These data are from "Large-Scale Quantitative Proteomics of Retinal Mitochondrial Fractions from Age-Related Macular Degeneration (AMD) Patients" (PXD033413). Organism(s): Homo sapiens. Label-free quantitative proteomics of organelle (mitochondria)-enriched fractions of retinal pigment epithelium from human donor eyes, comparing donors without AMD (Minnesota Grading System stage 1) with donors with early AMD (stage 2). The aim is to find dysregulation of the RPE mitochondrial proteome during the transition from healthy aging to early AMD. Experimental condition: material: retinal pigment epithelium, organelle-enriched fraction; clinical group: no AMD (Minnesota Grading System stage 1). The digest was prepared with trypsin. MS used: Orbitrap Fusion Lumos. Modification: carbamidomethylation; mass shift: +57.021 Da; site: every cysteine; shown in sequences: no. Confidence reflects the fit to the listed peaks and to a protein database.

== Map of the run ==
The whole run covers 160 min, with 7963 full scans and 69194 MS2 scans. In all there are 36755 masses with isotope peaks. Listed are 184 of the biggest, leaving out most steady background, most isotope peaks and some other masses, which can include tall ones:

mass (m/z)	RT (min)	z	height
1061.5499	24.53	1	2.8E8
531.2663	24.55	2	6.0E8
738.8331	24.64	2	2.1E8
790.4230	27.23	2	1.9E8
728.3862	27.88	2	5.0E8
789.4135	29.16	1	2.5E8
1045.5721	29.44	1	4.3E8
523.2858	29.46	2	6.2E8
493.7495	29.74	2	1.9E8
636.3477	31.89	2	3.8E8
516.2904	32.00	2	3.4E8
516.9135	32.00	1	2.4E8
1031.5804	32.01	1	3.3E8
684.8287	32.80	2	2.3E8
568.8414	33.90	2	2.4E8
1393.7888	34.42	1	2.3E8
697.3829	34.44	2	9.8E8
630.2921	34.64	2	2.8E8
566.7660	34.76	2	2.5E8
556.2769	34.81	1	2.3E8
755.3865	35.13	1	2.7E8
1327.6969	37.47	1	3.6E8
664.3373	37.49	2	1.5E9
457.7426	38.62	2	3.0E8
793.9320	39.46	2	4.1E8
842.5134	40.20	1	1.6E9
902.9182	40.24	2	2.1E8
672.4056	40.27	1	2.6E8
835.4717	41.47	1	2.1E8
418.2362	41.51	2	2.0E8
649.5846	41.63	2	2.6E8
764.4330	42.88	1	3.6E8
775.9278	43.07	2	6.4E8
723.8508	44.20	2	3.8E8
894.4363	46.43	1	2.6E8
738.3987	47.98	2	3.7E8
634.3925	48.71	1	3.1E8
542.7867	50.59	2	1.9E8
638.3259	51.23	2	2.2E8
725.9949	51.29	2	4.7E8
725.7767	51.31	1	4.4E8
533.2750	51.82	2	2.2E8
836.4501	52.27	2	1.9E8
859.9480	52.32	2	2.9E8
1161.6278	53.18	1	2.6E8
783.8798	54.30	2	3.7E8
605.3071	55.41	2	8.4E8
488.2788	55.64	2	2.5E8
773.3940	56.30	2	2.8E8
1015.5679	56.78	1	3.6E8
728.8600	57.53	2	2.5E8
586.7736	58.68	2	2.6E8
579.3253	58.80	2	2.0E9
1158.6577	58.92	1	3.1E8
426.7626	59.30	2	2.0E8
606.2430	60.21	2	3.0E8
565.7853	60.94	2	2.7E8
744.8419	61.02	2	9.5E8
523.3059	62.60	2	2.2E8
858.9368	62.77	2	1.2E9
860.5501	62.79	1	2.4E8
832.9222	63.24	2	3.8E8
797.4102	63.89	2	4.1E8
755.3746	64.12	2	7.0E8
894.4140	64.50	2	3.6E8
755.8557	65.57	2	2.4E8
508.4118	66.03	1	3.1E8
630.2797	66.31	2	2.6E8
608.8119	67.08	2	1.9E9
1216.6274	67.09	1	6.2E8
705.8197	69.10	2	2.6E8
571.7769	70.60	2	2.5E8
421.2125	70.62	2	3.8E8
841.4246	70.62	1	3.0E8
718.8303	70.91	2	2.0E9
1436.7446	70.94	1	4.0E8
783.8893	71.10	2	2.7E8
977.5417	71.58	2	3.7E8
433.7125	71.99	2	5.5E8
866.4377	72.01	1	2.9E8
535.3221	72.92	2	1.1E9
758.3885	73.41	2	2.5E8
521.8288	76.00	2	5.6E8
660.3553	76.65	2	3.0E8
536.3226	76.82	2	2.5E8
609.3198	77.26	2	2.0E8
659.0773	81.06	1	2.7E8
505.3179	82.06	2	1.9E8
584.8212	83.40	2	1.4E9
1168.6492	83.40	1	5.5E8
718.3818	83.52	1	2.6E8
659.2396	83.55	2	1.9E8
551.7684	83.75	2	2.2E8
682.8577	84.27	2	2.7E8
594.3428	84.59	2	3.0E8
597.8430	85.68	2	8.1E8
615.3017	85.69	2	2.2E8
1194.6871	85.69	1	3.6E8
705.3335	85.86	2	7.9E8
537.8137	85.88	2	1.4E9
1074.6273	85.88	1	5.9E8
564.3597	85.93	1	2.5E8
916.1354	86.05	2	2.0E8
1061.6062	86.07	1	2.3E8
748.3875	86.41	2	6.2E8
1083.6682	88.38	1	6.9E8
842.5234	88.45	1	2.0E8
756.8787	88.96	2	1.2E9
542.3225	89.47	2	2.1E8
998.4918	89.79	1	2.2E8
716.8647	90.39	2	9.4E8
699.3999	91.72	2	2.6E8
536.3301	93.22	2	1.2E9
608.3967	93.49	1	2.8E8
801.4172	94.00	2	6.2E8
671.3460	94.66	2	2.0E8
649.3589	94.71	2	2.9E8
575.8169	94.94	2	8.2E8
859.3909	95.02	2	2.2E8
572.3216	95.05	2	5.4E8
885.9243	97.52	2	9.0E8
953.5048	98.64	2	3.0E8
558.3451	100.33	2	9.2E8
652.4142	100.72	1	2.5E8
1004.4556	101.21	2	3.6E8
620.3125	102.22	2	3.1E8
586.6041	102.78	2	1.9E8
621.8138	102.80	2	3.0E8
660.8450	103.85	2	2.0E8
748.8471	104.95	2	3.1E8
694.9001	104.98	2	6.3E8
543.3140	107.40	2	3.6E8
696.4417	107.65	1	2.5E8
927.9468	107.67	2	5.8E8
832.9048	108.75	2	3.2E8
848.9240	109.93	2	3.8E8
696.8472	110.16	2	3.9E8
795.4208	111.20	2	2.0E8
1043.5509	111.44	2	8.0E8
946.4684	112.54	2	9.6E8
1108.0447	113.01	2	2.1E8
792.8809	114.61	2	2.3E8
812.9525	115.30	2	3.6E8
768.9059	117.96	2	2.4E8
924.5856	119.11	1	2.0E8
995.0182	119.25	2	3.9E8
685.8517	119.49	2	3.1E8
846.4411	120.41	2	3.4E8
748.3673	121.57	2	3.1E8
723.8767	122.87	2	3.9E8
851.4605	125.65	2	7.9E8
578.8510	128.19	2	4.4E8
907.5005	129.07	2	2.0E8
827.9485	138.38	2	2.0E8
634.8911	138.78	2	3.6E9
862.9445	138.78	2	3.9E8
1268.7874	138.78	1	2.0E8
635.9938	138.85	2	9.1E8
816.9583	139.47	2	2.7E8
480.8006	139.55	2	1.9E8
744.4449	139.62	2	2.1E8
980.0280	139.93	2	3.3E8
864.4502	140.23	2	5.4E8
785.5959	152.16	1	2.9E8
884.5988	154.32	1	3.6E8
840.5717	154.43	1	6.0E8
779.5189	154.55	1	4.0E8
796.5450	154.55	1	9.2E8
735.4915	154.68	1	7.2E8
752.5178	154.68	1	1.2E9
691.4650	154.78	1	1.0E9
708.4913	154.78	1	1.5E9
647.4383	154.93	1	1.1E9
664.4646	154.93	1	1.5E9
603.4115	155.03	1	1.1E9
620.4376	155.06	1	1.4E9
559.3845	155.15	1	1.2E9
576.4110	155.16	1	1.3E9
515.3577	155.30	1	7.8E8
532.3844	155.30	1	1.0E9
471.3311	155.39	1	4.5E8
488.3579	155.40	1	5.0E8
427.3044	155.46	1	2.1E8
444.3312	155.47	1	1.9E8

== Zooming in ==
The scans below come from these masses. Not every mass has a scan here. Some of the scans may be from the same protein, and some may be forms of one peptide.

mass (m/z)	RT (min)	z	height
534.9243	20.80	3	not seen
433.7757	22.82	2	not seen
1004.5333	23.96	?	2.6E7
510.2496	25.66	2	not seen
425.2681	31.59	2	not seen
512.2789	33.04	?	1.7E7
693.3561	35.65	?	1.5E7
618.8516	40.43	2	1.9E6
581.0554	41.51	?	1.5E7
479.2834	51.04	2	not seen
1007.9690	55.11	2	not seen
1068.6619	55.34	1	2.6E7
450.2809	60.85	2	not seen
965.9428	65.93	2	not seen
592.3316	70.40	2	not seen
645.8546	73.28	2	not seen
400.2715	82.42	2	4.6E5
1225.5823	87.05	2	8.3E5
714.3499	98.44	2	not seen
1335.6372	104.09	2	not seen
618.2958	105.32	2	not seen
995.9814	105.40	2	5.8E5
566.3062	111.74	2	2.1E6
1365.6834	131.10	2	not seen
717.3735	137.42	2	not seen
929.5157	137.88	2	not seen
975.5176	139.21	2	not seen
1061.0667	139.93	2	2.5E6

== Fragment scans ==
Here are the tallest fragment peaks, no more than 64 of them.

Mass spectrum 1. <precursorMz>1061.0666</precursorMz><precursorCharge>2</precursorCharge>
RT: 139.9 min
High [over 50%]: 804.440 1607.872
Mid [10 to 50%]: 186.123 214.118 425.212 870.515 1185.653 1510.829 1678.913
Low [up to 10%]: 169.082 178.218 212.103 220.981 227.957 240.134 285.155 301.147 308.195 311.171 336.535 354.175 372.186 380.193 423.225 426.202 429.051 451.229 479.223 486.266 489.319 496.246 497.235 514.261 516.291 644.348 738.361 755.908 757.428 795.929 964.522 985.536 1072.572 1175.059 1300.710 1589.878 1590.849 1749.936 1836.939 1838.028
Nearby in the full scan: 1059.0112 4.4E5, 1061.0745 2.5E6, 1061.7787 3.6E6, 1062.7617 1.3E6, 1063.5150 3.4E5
Peaks accounted for: 516.291 y4, 644.348 y5 +Q, 757.428 y6 +L, 870.515 y7 +L, 985.536 y8 +D, 1072.572 y9 +S, 1185.653 y10 +L, 1510.829 y13 +PLD, 755.908 y13++, 1607.872 y14 +P, 804.440 y14++, 1678.913 y15 +A, 1749.936 y16 +A, 214.118 b2 +NV, 285.155 b3 +A, 372.186 b4 +S, 514.261 b6 +AA, 1589.878 y14-H2O, 1590.849 y14-NH3, 795.929 y14-NH3++, 354.175 b4-H2O, 425.212 b5-H2O, 426.202 b5-NH3, 496.246 b6-H2O, 497.235 b6-NH3, 186.123 a2, 486.266 a6, 240.134 internal AAP, 301.147 internal ASAA, 308.195 internal PPL, 423.225 internal PPLD
Interpretation: NVASAAPPLDLSDLLQLNNR - 99%
Source protein: Inositol polyphosphate 5-phosphatase K (INPP5K, Q9BT40)

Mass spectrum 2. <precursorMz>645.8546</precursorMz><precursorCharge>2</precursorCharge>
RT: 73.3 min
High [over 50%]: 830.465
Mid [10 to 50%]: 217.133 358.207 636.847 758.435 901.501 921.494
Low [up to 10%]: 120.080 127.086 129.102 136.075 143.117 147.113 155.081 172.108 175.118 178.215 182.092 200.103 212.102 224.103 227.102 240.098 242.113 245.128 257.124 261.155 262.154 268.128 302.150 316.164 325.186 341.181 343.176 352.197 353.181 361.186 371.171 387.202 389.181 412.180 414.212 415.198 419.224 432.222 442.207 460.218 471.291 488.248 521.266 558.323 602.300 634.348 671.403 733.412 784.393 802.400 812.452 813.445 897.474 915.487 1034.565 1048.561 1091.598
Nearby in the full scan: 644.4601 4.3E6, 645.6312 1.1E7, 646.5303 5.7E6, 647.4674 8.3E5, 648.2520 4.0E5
Peaks accounted for: 147.113 y1 +K, 261.155 y2 +N, 358.207 y3 +P, 471.291 y4 +L, 558.323 y5 +S, 671.403 y6 +I, 758.435 y7 +S, 921.494 y8 +Y, 1091.598 y10 +GL, 200.103 b2 +QA, 257.124 b3 +G, 129.102 y1-H2O, 341.181 y3-NH3, 182.092 b2-H2O, 240.098 b3-NH3, 352.197 b4-H2O, 353.181 b4-NH3, 802.400 b8-H2O, 915.487 b9-H2O, 172.108 a2, 636.847 parent-H2O++, 325.186 internal LPN, 136.075 imm. Y
Interpretation: QAGLYSISLPNK - 99%
Source protein: Very-long-chain (3R)-3-hydroxyacyl-CoA dehydratase 2 (HACD2, Q6Y1H2)

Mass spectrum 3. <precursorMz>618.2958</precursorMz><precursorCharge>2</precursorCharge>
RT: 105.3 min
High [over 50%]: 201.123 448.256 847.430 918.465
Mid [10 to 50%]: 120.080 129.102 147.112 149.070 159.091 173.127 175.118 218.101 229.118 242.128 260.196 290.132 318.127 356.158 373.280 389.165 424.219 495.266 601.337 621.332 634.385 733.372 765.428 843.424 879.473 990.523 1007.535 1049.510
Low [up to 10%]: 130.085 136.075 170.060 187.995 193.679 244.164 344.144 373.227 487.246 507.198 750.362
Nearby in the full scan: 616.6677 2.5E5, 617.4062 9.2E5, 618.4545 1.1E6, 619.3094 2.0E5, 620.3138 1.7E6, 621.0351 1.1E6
Peaks accounted for: 175.118 y1 +R, 621.332 y5, 847.430 y7 +PE, 424.219 y7++, 918.465 y8 +A, 1049.510 y9 +M, 318.127 b2 +WM, 389.165 b3 +A, 290.132 a2, 120.080 imm. F, 159.091 imm. W
Interpretation: WMAPEALFDR - 99%
Source protein: Fibroblast growth factor receptor 2 (FGFR2, P21802) (or a close relative)

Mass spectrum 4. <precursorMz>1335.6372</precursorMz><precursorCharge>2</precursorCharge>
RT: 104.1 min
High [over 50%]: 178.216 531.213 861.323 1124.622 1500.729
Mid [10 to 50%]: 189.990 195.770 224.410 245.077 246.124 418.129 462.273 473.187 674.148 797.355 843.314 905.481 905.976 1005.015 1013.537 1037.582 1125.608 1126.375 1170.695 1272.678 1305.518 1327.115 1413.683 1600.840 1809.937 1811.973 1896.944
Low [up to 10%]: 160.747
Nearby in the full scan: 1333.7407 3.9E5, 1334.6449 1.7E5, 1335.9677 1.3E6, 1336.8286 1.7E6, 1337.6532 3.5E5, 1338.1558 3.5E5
Peaks accounted for: 462.273 y4, 1037.582 y9, 1124.622 y10 +S, 1500.729 y14, 1809.937 y17 +PLV, 905.481 y17++, 1896.944 y18 +S, 418.129 b3 +(+42.01)-MED, 531.213 b4 +L, 861.323 b7 +DQS, 843.314 b7-H2O, 1327.115 parent-NH3++, 245.077 internal ED, 473.187 internal EDLD, 905.976 y17++ 13C
Interpretation: (+42.01)-MEDLDQSPLVSSSDSPPRPQPAFK - 90%
Source protein: Reticulon-4 (RTN4, Q9NQC3)

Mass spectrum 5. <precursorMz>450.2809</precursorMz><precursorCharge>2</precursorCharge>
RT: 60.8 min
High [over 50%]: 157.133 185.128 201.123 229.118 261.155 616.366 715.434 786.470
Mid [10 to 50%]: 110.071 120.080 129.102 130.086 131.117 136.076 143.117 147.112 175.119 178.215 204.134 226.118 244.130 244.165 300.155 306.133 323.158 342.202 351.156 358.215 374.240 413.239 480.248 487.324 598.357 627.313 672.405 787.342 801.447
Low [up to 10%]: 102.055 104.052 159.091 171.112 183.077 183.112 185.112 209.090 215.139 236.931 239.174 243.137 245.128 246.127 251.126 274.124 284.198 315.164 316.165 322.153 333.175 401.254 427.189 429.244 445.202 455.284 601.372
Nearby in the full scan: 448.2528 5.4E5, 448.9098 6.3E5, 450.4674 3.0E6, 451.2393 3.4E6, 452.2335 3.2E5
Peaks accounted for: 147.112 y1 +K, 261.155 y2 +N, 374.240 y3 +L, 487.324 y4 +I, 244.165 y4++, 616.366 y5 +E, 715.434 y6 +V, 786.470 y7 +A, 185.128 b2 +LA, 284.198 b3 +V, 413.239 b4 +E, 129.102 y1-H2O, 130.086 y1-NH3, 244.130 y2-NH3, 598.357 y5-H2O, 157.133 a2, 143.117 internal AV-CO, 171.112 internal AV, 201.123 internal VE-CO, 229.118 internal VE, 300.155 internal AVE, 342.202 internal VEI, 455.284 internal VEIL, 102.055 imm. E
Interpretation: LAVEILNK - 99%
Source protein: Interferon-induced, double-stranded RNA-activated protein kinase (EIF2AK2, P19525)

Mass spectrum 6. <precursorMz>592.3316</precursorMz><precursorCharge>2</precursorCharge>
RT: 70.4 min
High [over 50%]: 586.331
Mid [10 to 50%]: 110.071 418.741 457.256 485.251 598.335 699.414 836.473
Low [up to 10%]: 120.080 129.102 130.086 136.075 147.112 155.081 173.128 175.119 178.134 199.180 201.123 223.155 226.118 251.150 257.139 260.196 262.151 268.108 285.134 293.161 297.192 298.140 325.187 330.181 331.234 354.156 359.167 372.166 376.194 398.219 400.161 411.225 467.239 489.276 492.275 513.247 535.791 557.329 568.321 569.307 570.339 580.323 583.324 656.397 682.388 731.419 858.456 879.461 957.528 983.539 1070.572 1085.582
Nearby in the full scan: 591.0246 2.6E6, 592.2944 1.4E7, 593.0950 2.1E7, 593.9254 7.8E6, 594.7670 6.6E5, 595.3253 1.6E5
Peaks accounted for: 175.119 y1 +R, 485.251 y3 +FY, 598.335 y4 +L, 586.331 b6, 699.414 b7 +L, 467.239 y3-H2O, 580.323 y4-H2O, 568.321 b6-H2O, 569.307 b6-NH3, 682.388 b7-NH3, 583.324 parent-H2O++, 173.128 internal SL-CO, 201.123 internal SL, 120.080 imm. F, 136.075 imm. Y
Interpretation: RTGSLALFYR - 90%
Source protein: Retinoblastoma-like protein 1 (RBL1, P28749)

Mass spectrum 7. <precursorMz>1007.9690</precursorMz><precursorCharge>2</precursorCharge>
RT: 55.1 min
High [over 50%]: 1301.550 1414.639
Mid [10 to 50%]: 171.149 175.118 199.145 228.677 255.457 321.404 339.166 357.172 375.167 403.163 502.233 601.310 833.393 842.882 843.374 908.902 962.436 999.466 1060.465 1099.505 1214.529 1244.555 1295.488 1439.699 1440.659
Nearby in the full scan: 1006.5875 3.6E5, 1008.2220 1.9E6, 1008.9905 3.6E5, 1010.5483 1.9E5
Peaks accounted for: 175.118 y1 +R, 833.393 y6, 962.436 y7 +E, 1099.505 y8 +H, 1214.529 y9 +D, 1301.550 y10 +S, 1414.639 y11 +I, 843.374 y14++ +DGV, 908.902 y15++ +M, 199.145 b2 +VV, 502.233 b5 +MDG, 601.310 b6 +V, 171.149 a2, 999.466 parent-NH3++, 403.163 internal VMDG
Interpretation: VVMDGVISDHECQELQR - 99%
Source protein: Prolyl 3-hydroxylase 1 (P3H1, Q32P28)

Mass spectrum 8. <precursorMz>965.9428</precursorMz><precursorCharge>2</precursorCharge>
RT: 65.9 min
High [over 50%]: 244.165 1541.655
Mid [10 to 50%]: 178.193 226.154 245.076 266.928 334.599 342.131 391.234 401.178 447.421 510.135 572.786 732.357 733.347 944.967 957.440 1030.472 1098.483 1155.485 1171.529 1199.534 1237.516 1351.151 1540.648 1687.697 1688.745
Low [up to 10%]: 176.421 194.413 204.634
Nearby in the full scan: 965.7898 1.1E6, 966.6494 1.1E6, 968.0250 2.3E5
Peaks accounted for: 244.165 y2 +PK, 391.234 y3 +F, 732.357 y6 +PED, 401.178 b3 +RED, 1098.483 b10, 1199.534 b11 +T, 1540.648 b14 +PED, 226.154 y2-H2O, 1171.529 a11, 957.440 parent-NH3++, 245.076 internal ED, 342.131 internal PED, 1541.655 b14 13C
Interpretation: REDGGYTFTATPEDFPK - 90%
Source protein: Transducin beta-like protein 2 (TBL2, Q9Y4P3)

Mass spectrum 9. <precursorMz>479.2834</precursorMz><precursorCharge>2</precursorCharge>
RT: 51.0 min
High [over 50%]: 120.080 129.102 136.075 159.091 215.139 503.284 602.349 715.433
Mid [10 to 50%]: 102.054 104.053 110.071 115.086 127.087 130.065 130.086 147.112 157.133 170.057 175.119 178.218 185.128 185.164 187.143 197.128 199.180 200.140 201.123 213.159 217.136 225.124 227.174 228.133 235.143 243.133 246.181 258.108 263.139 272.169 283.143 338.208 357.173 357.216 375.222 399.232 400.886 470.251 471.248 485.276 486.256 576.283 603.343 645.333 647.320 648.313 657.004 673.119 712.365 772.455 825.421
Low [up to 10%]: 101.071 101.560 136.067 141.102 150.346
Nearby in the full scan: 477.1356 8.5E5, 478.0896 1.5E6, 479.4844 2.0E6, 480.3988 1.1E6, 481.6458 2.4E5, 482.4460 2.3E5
Peaks accounted for: 147.112 y1 +K, 246.181 y2 +V, 375.222 y3 +E, 503.284 y4 +Q, 602.349 y5 +V, 715.433 y6 +L, 243.133 b2 +EL, 129.102 y1-H2O, 130.086 y1-NH3, 357.216 y3-H2O, 485.276 y4-H2O, 486.256 y4-NH3, 225.124 b2-H2O, 338.208 b3-H2O, 102.054 a1, 215.139 a2, 101.071 imm. Q
Interpretation: ELLVQEVK - 99%
Source protein: Ral guanine nucleotide dissociation stimulator-like 2 (RGL2, O15211)

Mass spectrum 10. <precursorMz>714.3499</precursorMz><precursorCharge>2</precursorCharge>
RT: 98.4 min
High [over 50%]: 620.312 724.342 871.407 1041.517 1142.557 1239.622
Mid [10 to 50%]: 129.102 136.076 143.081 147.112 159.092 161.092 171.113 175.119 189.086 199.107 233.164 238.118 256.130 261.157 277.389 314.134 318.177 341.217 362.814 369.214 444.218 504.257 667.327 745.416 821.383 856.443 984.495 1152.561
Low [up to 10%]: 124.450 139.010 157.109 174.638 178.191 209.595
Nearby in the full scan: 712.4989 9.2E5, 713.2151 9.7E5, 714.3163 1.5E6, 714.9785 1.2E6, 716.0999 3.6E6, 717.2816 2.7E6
Peaks accounted for: 147.112 y1 +K, 261.157 y2 +N, 318.177 y3 +G, 504.257 y4 +W, 667.327 y5 +Y, 724.342 y6 +G, 871.407 y7 +F, 984.495 y8 +L, 1041.517 y9 +G, 1142.557 y10 +T, 1239.622 y11 +P, 620.312 y11++, 189.086 b2 +ST, 444.218 b5 +PTG, 129.102 y1-H2O, 161.092 a2, 171.113 internal GL, 199.107 internal TP, 238.118 internal PTG-H2O, 256.130 internal PTG, 369.214 internal PTGL, 136.076 imm. Y, 159.092 imm. W
Interpretation: STPTGLFGYWGNK - 99%
Source protein: Inositol polyphosphate 5-phosphatase K (INPP5K, Q9BT40)

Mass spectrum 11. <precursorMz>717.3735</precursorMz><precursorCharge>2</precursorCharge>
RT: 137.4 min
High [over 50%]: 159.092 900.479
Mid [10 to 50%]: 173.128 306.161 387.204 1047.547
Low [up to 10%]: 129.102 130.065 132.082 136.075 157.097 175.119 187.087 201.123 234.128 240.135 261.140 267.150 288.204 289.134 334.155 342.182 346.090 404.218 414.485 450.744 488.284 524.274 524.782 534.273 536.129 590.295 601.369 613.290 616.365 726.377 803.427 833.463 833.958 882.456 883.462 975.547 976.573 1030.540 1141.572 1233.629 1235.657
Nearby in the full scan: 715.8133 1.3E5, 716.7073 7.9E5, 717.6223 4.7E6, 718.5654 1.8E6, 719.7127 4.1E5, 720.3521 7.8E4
Peaks accounted for: 175.119 y1 +R, 288.204 y2 +L, 488.284 y4 +AE, 601.369 y5 +L, 803.427 y7 +SD, 900.479 y8 +P, 450.744 y8++, 1047.547 y9 +F, 524.274 y9++, 1233.629 y10 +W, 201.123 b2 +SL, 387.204 b3 +W, 534.273 b4 +F, 883.462 y8-NH3, 173.128 a2, 306.161 internal WF-CO, 334.155 internal WF, 159.092 imm. W
Interpretation: SLWFPSDLAELR - 99%
Source protein: Transmembrane protein 41A (TMEM41A, Q96HV5)

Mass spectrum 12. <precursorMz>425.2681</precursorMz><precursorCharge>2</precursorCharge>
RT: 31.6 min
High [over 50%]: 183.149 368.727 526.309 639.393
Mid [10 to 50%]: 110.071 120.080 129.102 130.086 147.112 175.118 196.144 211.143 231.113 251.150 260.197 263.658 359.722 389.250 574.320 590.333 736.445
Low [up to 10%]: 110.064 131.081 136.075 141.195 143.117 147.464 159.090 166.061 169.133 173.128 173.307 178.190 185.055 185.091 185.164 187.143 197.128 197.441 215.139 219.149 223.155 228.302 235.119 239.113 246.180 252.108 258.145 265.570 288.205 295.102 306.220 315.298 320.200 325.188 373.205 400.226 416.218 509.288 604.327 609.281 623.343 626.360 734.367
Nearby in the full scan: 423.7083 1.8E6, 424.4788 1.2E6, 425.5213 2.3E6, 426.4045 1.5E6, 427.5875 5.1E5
Peaks accounted for: 175.118 y1 +R, 288.205 y2 +L, 389.250 y3 +T, 526.309 y4 +H, 263.658 y4++, 639.393 y5 +L, 320.200 y5++, 736.445 y6 +P, 368.727 y6++, 211.143 b2 +LP, 359.722 y6-H2O++, 306.220 b3-H2O, 183.149 a2, 187.143 internal TL-CO, 197.128 internal TL-H2O, 215.139 internal TL, 223.155 internal LH-CO, 239.113 internal HT, 251.150 internal LH, 110.071 imm. H
Interpretation: LPLHTLR - 85%; alternatively LPIHTLR - 15%
Source protein: ATP-binding cassette sub-family C member 9 (ABCC9, O60706) (or a close relative)

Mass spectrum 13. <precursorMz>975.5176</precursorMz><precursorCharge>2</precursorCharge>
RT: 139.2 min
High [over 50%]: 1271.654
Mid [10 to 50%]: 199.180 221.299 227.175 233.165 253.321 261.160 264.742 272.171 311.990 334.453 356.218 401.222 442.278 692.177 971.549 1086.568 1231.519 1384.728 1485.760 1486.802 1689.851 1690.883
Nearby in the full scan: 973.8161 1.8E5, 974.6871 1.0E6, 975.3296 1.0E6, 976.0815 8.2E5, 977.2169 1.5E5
Peaks accounted for: 272.171 y2 +PR, 442.278 y4 +GL, 971.549 y9, 1086.568 y10 +D, 1271.654 y12 +GQ, 1384.728 y13 +L, 1689.851 y16 +GFT, 261.160 b2 +FI, 233.165 a2
Interpretation: FIGFTLGQDTDTLVGLPR - 90%
Source protein: Striatin-interacting protein 2 (STRIP2, Q9ULQ0)

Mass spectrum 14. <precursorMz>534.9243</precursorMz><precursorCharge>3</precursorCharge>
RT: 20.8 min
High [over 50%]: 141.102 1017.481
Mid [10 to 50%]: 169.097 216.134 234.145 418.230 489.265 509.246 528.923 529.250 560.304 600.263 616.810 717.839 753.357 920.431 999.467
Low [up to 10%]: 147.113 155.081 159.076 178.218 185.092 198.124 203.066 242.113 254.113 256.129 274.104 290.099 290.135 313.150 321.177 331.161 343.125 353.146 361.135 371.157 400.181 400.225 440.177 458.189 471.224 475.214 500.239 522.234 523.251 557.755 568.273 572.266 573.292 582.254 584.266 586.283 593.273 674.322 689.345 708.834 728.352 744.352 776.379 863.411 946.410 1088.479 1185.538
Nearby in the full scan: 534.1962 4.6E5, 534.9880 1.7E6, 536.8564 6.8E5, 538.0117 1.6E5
Peaks accounted for: none
Interpretation: none found

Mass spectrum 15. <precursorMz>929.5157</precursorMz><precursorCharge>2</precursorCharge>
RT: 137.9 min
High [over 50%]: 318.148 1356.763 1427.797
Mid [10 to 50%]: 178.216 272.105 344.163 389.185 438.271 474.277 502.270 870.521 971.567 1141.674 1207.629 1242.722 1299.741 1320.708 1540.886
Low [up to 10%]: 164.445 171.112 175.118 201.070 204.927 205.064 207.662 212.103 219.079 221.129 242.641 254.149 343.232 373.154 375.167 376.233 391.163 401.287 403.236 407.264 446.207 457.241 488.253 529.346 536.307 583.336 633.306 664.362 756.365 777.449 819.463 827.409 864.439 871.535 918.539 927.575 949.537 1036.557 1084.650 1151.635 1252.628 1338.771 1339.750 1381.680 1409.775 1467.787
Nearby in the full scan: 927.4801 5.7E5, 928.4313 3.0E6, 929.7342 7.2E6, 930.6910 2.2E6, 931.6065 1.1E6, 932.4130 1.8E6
Peaks accounted for: 175.118 y1 +R, 401.287 y3 +LI, 529.346 y4 +Q, 870.521 y7 +PML, 971.567 y8 +T, 1084.650 y9 +I, 1141.674 y10 +G, 1242.722 y11 +T, 1299.741 y12 +G, 1356.763 y13 +G, 1427.797 y14 +A, 1540.886 y15 +I, 171.112 b2 +LG, 318.148 b3 +M(+15.99), 502.270 b5 +IA, 254.149 b3-CH4SO, 438.271 b5-CH4SO, 756.365 b9-H2O, 474.277 a5, 205.064 internal GM(+15.99), 389.185 internal GM(+15.99)IA
Interpretation: LGM(+15.99)IAGGTGITPMLQLIR - 99%
Source protein: NADH-cytochrome b5 reductase 1 (CYB5R1, Q9UHQ9) (or a close relative)

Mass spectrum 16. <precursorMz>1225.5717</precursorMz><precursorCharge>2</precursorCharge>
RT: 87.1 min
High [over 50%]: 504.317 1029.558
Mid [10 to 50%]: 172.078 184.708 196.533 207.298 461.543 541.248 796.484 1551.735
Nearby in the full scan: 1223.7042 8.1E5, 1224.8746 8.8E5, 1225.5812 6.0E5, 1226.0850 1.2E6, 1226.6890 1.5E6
Peaks accounted for: 504.317 y4, 1029.558 y9, 1551.735 y14
Interpretation: LPSTDQQESCSSTPGLEEPLFK - 60%
Source protein: Golgin subfamily B member 1 (GOLGB1, Q14789), if the peptide is right

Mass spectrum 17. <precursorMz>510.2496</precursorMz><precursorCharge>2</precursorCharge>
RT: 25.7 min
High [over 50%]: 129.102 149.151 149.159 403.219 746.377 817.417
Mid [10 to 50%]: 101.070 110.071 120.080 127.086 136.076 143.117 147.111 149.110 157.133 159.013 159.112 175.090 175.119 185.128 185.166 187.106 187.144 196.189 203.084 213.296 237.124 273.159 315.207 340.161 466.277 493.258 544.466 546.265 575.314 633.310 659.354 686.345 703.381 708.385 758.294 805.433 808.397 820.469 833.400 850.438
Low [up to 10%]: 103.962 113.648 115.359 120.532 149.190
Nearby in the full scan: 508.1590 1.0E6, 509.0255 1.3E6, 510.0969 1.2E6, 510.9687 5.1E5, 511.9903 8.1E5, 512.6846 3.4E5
Peaks accounted for: 175.119 y1 +R, 546.265 y4 +QNE, 659.354 y5 +L, 746.377 y6 +S, 817.417 y7 +A, 203.084 b2 +AM, 175.090 a2, 101.070 imm. Q
Interpretation: AMASLQNER - 99%
Source protein: Golgin subfamily B member 1 (GOLGB1, Q14789)

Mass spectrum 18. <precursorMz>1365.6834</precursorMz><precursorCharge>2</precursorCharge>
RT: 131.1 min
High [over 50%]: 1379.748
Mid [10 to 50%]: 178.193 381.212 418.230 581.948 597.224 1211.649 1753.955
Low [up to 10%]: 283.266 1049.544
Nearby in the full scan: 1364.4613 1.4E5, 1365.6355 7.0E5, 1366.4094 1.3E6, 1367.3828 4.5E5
Peaks accounted for: 418.230 y4, 1211.649 y13, 1379.748 y15 +PA, 1753.955 y19, 597.224 b5, 381.212 internal PSPV
Interpretation: (-17.03)-QPSWDPSPVSSTVPAPSPLSAAAVSPSK - 60%
Source protein: Reticulon-4 (RTN4, Q9NQC3), if the peptide is right

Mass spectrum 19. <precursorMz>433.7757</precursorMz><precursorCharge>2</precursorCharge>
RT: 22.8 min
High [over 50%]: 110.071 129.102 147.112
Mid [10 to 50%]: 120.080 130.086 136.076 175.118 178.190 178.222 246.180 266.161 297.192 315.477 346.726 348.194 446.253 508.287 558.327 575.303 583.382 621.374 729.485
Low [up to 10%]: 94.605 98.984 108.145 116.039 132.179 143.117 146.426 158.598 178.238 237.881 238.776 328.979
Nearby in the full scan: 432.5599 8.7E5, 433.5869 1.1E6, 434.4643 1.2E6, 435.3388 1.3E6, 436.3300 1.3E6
Peaks accounted for: 147.112 y1 +K, 246.180 y2 +V, 729.485 y6, 266.161 b2 +HK, 508.287 b4 +EI, 621.374 b5 +I, 129.102 y1-H2O, 130.086 y1-NH3, 583.382 y5-H2O, 110.071 imm. H
Interpretation: HKEIIVK - 98%
Source protein: Striatin-interacting protein 2 (STRIP2, Q9ULQ0)

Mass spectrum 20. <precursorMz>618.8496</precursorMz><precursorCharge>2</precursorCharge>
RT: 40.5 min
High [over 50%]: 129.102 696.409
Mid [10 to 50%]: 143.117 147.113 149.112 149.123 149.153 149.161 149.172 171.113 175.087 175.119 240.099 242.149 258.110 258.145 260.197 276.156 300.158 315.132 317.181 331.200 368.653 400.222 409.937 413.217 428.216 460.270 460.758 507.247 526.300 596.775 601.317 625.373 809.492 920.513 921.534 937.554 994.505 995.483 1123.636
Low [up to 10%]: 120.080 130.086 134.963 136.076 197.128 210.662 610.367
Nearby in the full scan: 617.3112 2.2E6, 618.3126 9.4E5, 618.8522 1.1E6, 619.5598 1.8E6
Peaks accounted for: 147.113 y1 +K, 276.156 y2 +E, 413.217 y3 +H, 526.300 y4 +I, 625.373 y5 +V, 696.409 y6 +A, 809.492 y7 +I, 937.554 y8 +Q, 171.113 b2 +LG, 300.158 b3 +E, 428.216 b4 +Q, 129.102 y1-H2O, 130.086 y1-NH3, 258.145 y2-H2O, 920.513 y8-NH3, 460.270 y8-H2O++, 460.758 y8-NH3++, 143.117 a2, 400.222 a4, 240.099 internal EQ-H2O, 242.149 internal QI, 258.110 internal EQ, 315.132 internal GEQ
Interpretation: LGEQIAVIHEK - 99%
Source protein: Utrophin (UTRN, P46939)

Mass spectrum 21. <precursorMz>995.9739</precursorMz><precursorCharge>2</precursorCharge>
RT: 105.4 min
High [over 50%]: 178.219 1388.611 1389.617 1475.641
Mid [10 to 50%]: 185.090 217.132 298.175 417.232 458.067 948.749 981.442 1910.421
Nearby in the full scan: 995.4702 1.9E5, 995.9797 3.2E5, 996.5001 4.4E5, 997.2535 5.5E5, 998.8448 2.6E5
Peaks accounted for: 981.442 y8, 1388.611 y11 +PFY, 1475.641 y12 +S, 417.232 b4, 185.090 b2-H2O, 298.175 b3-H2O, 1389.617 y11 13C
Interpretation: TTITVSPFYGEYDICPK - 90%
Source protein: 1-acylglycerol-3-phosphate O-acyltransferase PNPLA3 (PNPLA3, Q9NST1)

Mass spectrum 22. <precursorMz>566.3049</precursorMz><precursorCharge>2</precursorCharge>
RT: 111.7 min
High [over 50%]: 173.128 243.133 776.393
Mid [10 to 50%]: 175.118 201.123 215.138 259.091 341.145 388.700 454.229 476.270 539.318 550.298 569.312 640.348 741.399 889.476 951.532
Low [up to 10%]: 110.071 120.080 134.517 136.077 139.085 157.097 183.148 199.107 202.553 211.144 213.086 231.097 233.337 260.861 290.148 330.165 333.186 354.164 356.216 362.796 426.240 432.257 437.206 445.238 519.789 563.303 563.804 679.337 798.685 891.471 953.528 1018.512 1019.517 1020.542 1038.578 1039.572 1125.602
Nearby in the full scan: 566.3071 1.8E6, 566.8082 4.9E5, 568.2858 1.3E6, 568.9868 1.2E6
Peaks accounted for: 175.118 y1 +R, 290.148 y2 +D, 437.206 y3 +F, 550.298 y4 +L, 679.337 y5 +E, 776.393 y6 +P, 388.700 y6++, 889.476 y7 +L, 445.238 y7++, 1018.512 y8 +E, 243.133 b2 +IE, 356.216 b3 +L, 215.138 a2, 183.148 internal LP-CO, 211.144 internal LP, 120.080 imm. F, 1019.517 y8 13C
Interpretation: IELPELFDR - 99%
Source protein: Tyrosine--tRNA ligase, mitochondrial (YARS2, Q9Y2Z4)

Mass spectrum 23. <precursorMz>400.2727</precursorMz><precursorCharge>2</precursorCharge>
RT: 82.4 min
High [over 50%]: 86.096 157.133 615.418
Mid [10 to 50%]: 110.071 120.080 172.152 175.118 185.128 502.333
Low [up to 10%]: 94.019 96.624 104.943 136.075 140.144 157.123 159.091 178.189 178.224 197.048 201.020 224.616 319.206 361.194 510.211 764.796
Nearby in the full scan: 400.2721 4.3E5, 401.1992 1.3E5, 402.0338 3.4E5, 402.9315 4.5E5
Peaks accounted for: 175.118 y1 +R, 502.333 y4 +TLL, 615.418 y5 +L, 185.128 b2 +AI, 157.133 a2, 86.096 imm. L/I
Interpretation: AILTLLR - 90%
Source protein: 85/88 kDa calcium-independent phospholipase A2 (PLA2G6, O60733)

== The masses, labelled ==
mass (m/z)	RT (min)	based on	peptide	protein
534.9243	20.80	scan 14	no label	-
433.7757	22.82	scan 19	HKEIIVK	STRIP2
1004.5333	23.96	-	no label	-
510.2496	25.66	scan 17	AMASLQNER	GOLGB1
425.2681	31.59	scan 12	LPLHTLR	ABCC9 (or a close relative)
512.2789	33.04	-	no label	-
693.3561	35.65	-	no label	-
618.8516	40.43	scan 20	LGEQIAVIHEK	UTRN
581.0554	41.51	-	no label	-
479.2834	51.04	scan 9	ELLVQEVK	RGL2
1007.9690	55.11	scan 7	VVMDGVISDHECQELQR	P3H1
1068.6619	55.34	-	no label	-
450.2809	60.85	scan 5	LAVEILNK	EIF2AK2
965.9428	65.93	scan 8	REDGGYTFTATPEDFPK	TBL2
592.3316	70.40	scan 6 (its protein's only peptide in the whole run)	RTGSLALFYR	RBL1 (rests on one peptide)
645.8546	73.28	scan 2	QAGLYSISLPNK	HACD2
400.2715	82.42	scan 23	AILTLLR	PLA2G6
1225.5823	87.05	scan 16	LPSTDQQESCSSTPGLEEPLFK (uncertain)	GOLGB1, if the peptide is right
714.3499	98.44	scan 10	STPTGLFGYWGNK	INPP5K
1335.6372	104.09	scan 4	(+42.01)-MEDLDQSPLVSSSDSPPRPQPAFK	RTN4
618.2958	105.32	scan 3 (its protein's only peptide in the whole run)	WMAPEALFDR	FGFR2 (or a close relative) (rests on one peptide)
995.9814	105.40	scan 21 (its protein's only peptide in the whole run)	TTITVSPFYGEYDICPK	PNPLA3 (rests on one peptide)
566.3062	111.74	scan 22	IELPELFDR	YARS2
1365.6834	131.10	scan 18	(-17.03)-QPSWDPSPVSSTVPAPSPLSAAAVSPSK (uncertain)	RTN4, if the peptide is right
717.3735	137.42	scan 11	SLWFPSDLAELR	TMEM41A
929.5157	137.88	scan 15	LGM(+15.99)IAGGTGITPMLQLIR	CYB5R1 (or a close relative)
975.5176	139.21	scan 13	FIGFTLGQDTDTLVGLPR	STRIP2
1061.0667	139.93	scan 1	NVASAAPPLDLSDLLQLNNR	INPP5K

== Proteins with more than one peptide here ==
- Scans 1 and 10: 2 peptides of Inositol polyphosphate 5-phosphatase K (INPP5K, Q9BT40). These scans cover residues 22-41 and 117-129 of its 448 residues.
- Scans 13 and 19: 2 peptides of Striatin-interacting protein 2 (STRIP2, Q9ULQ0). These scans cover residues 440-457 and 566-572 of its 834 residues.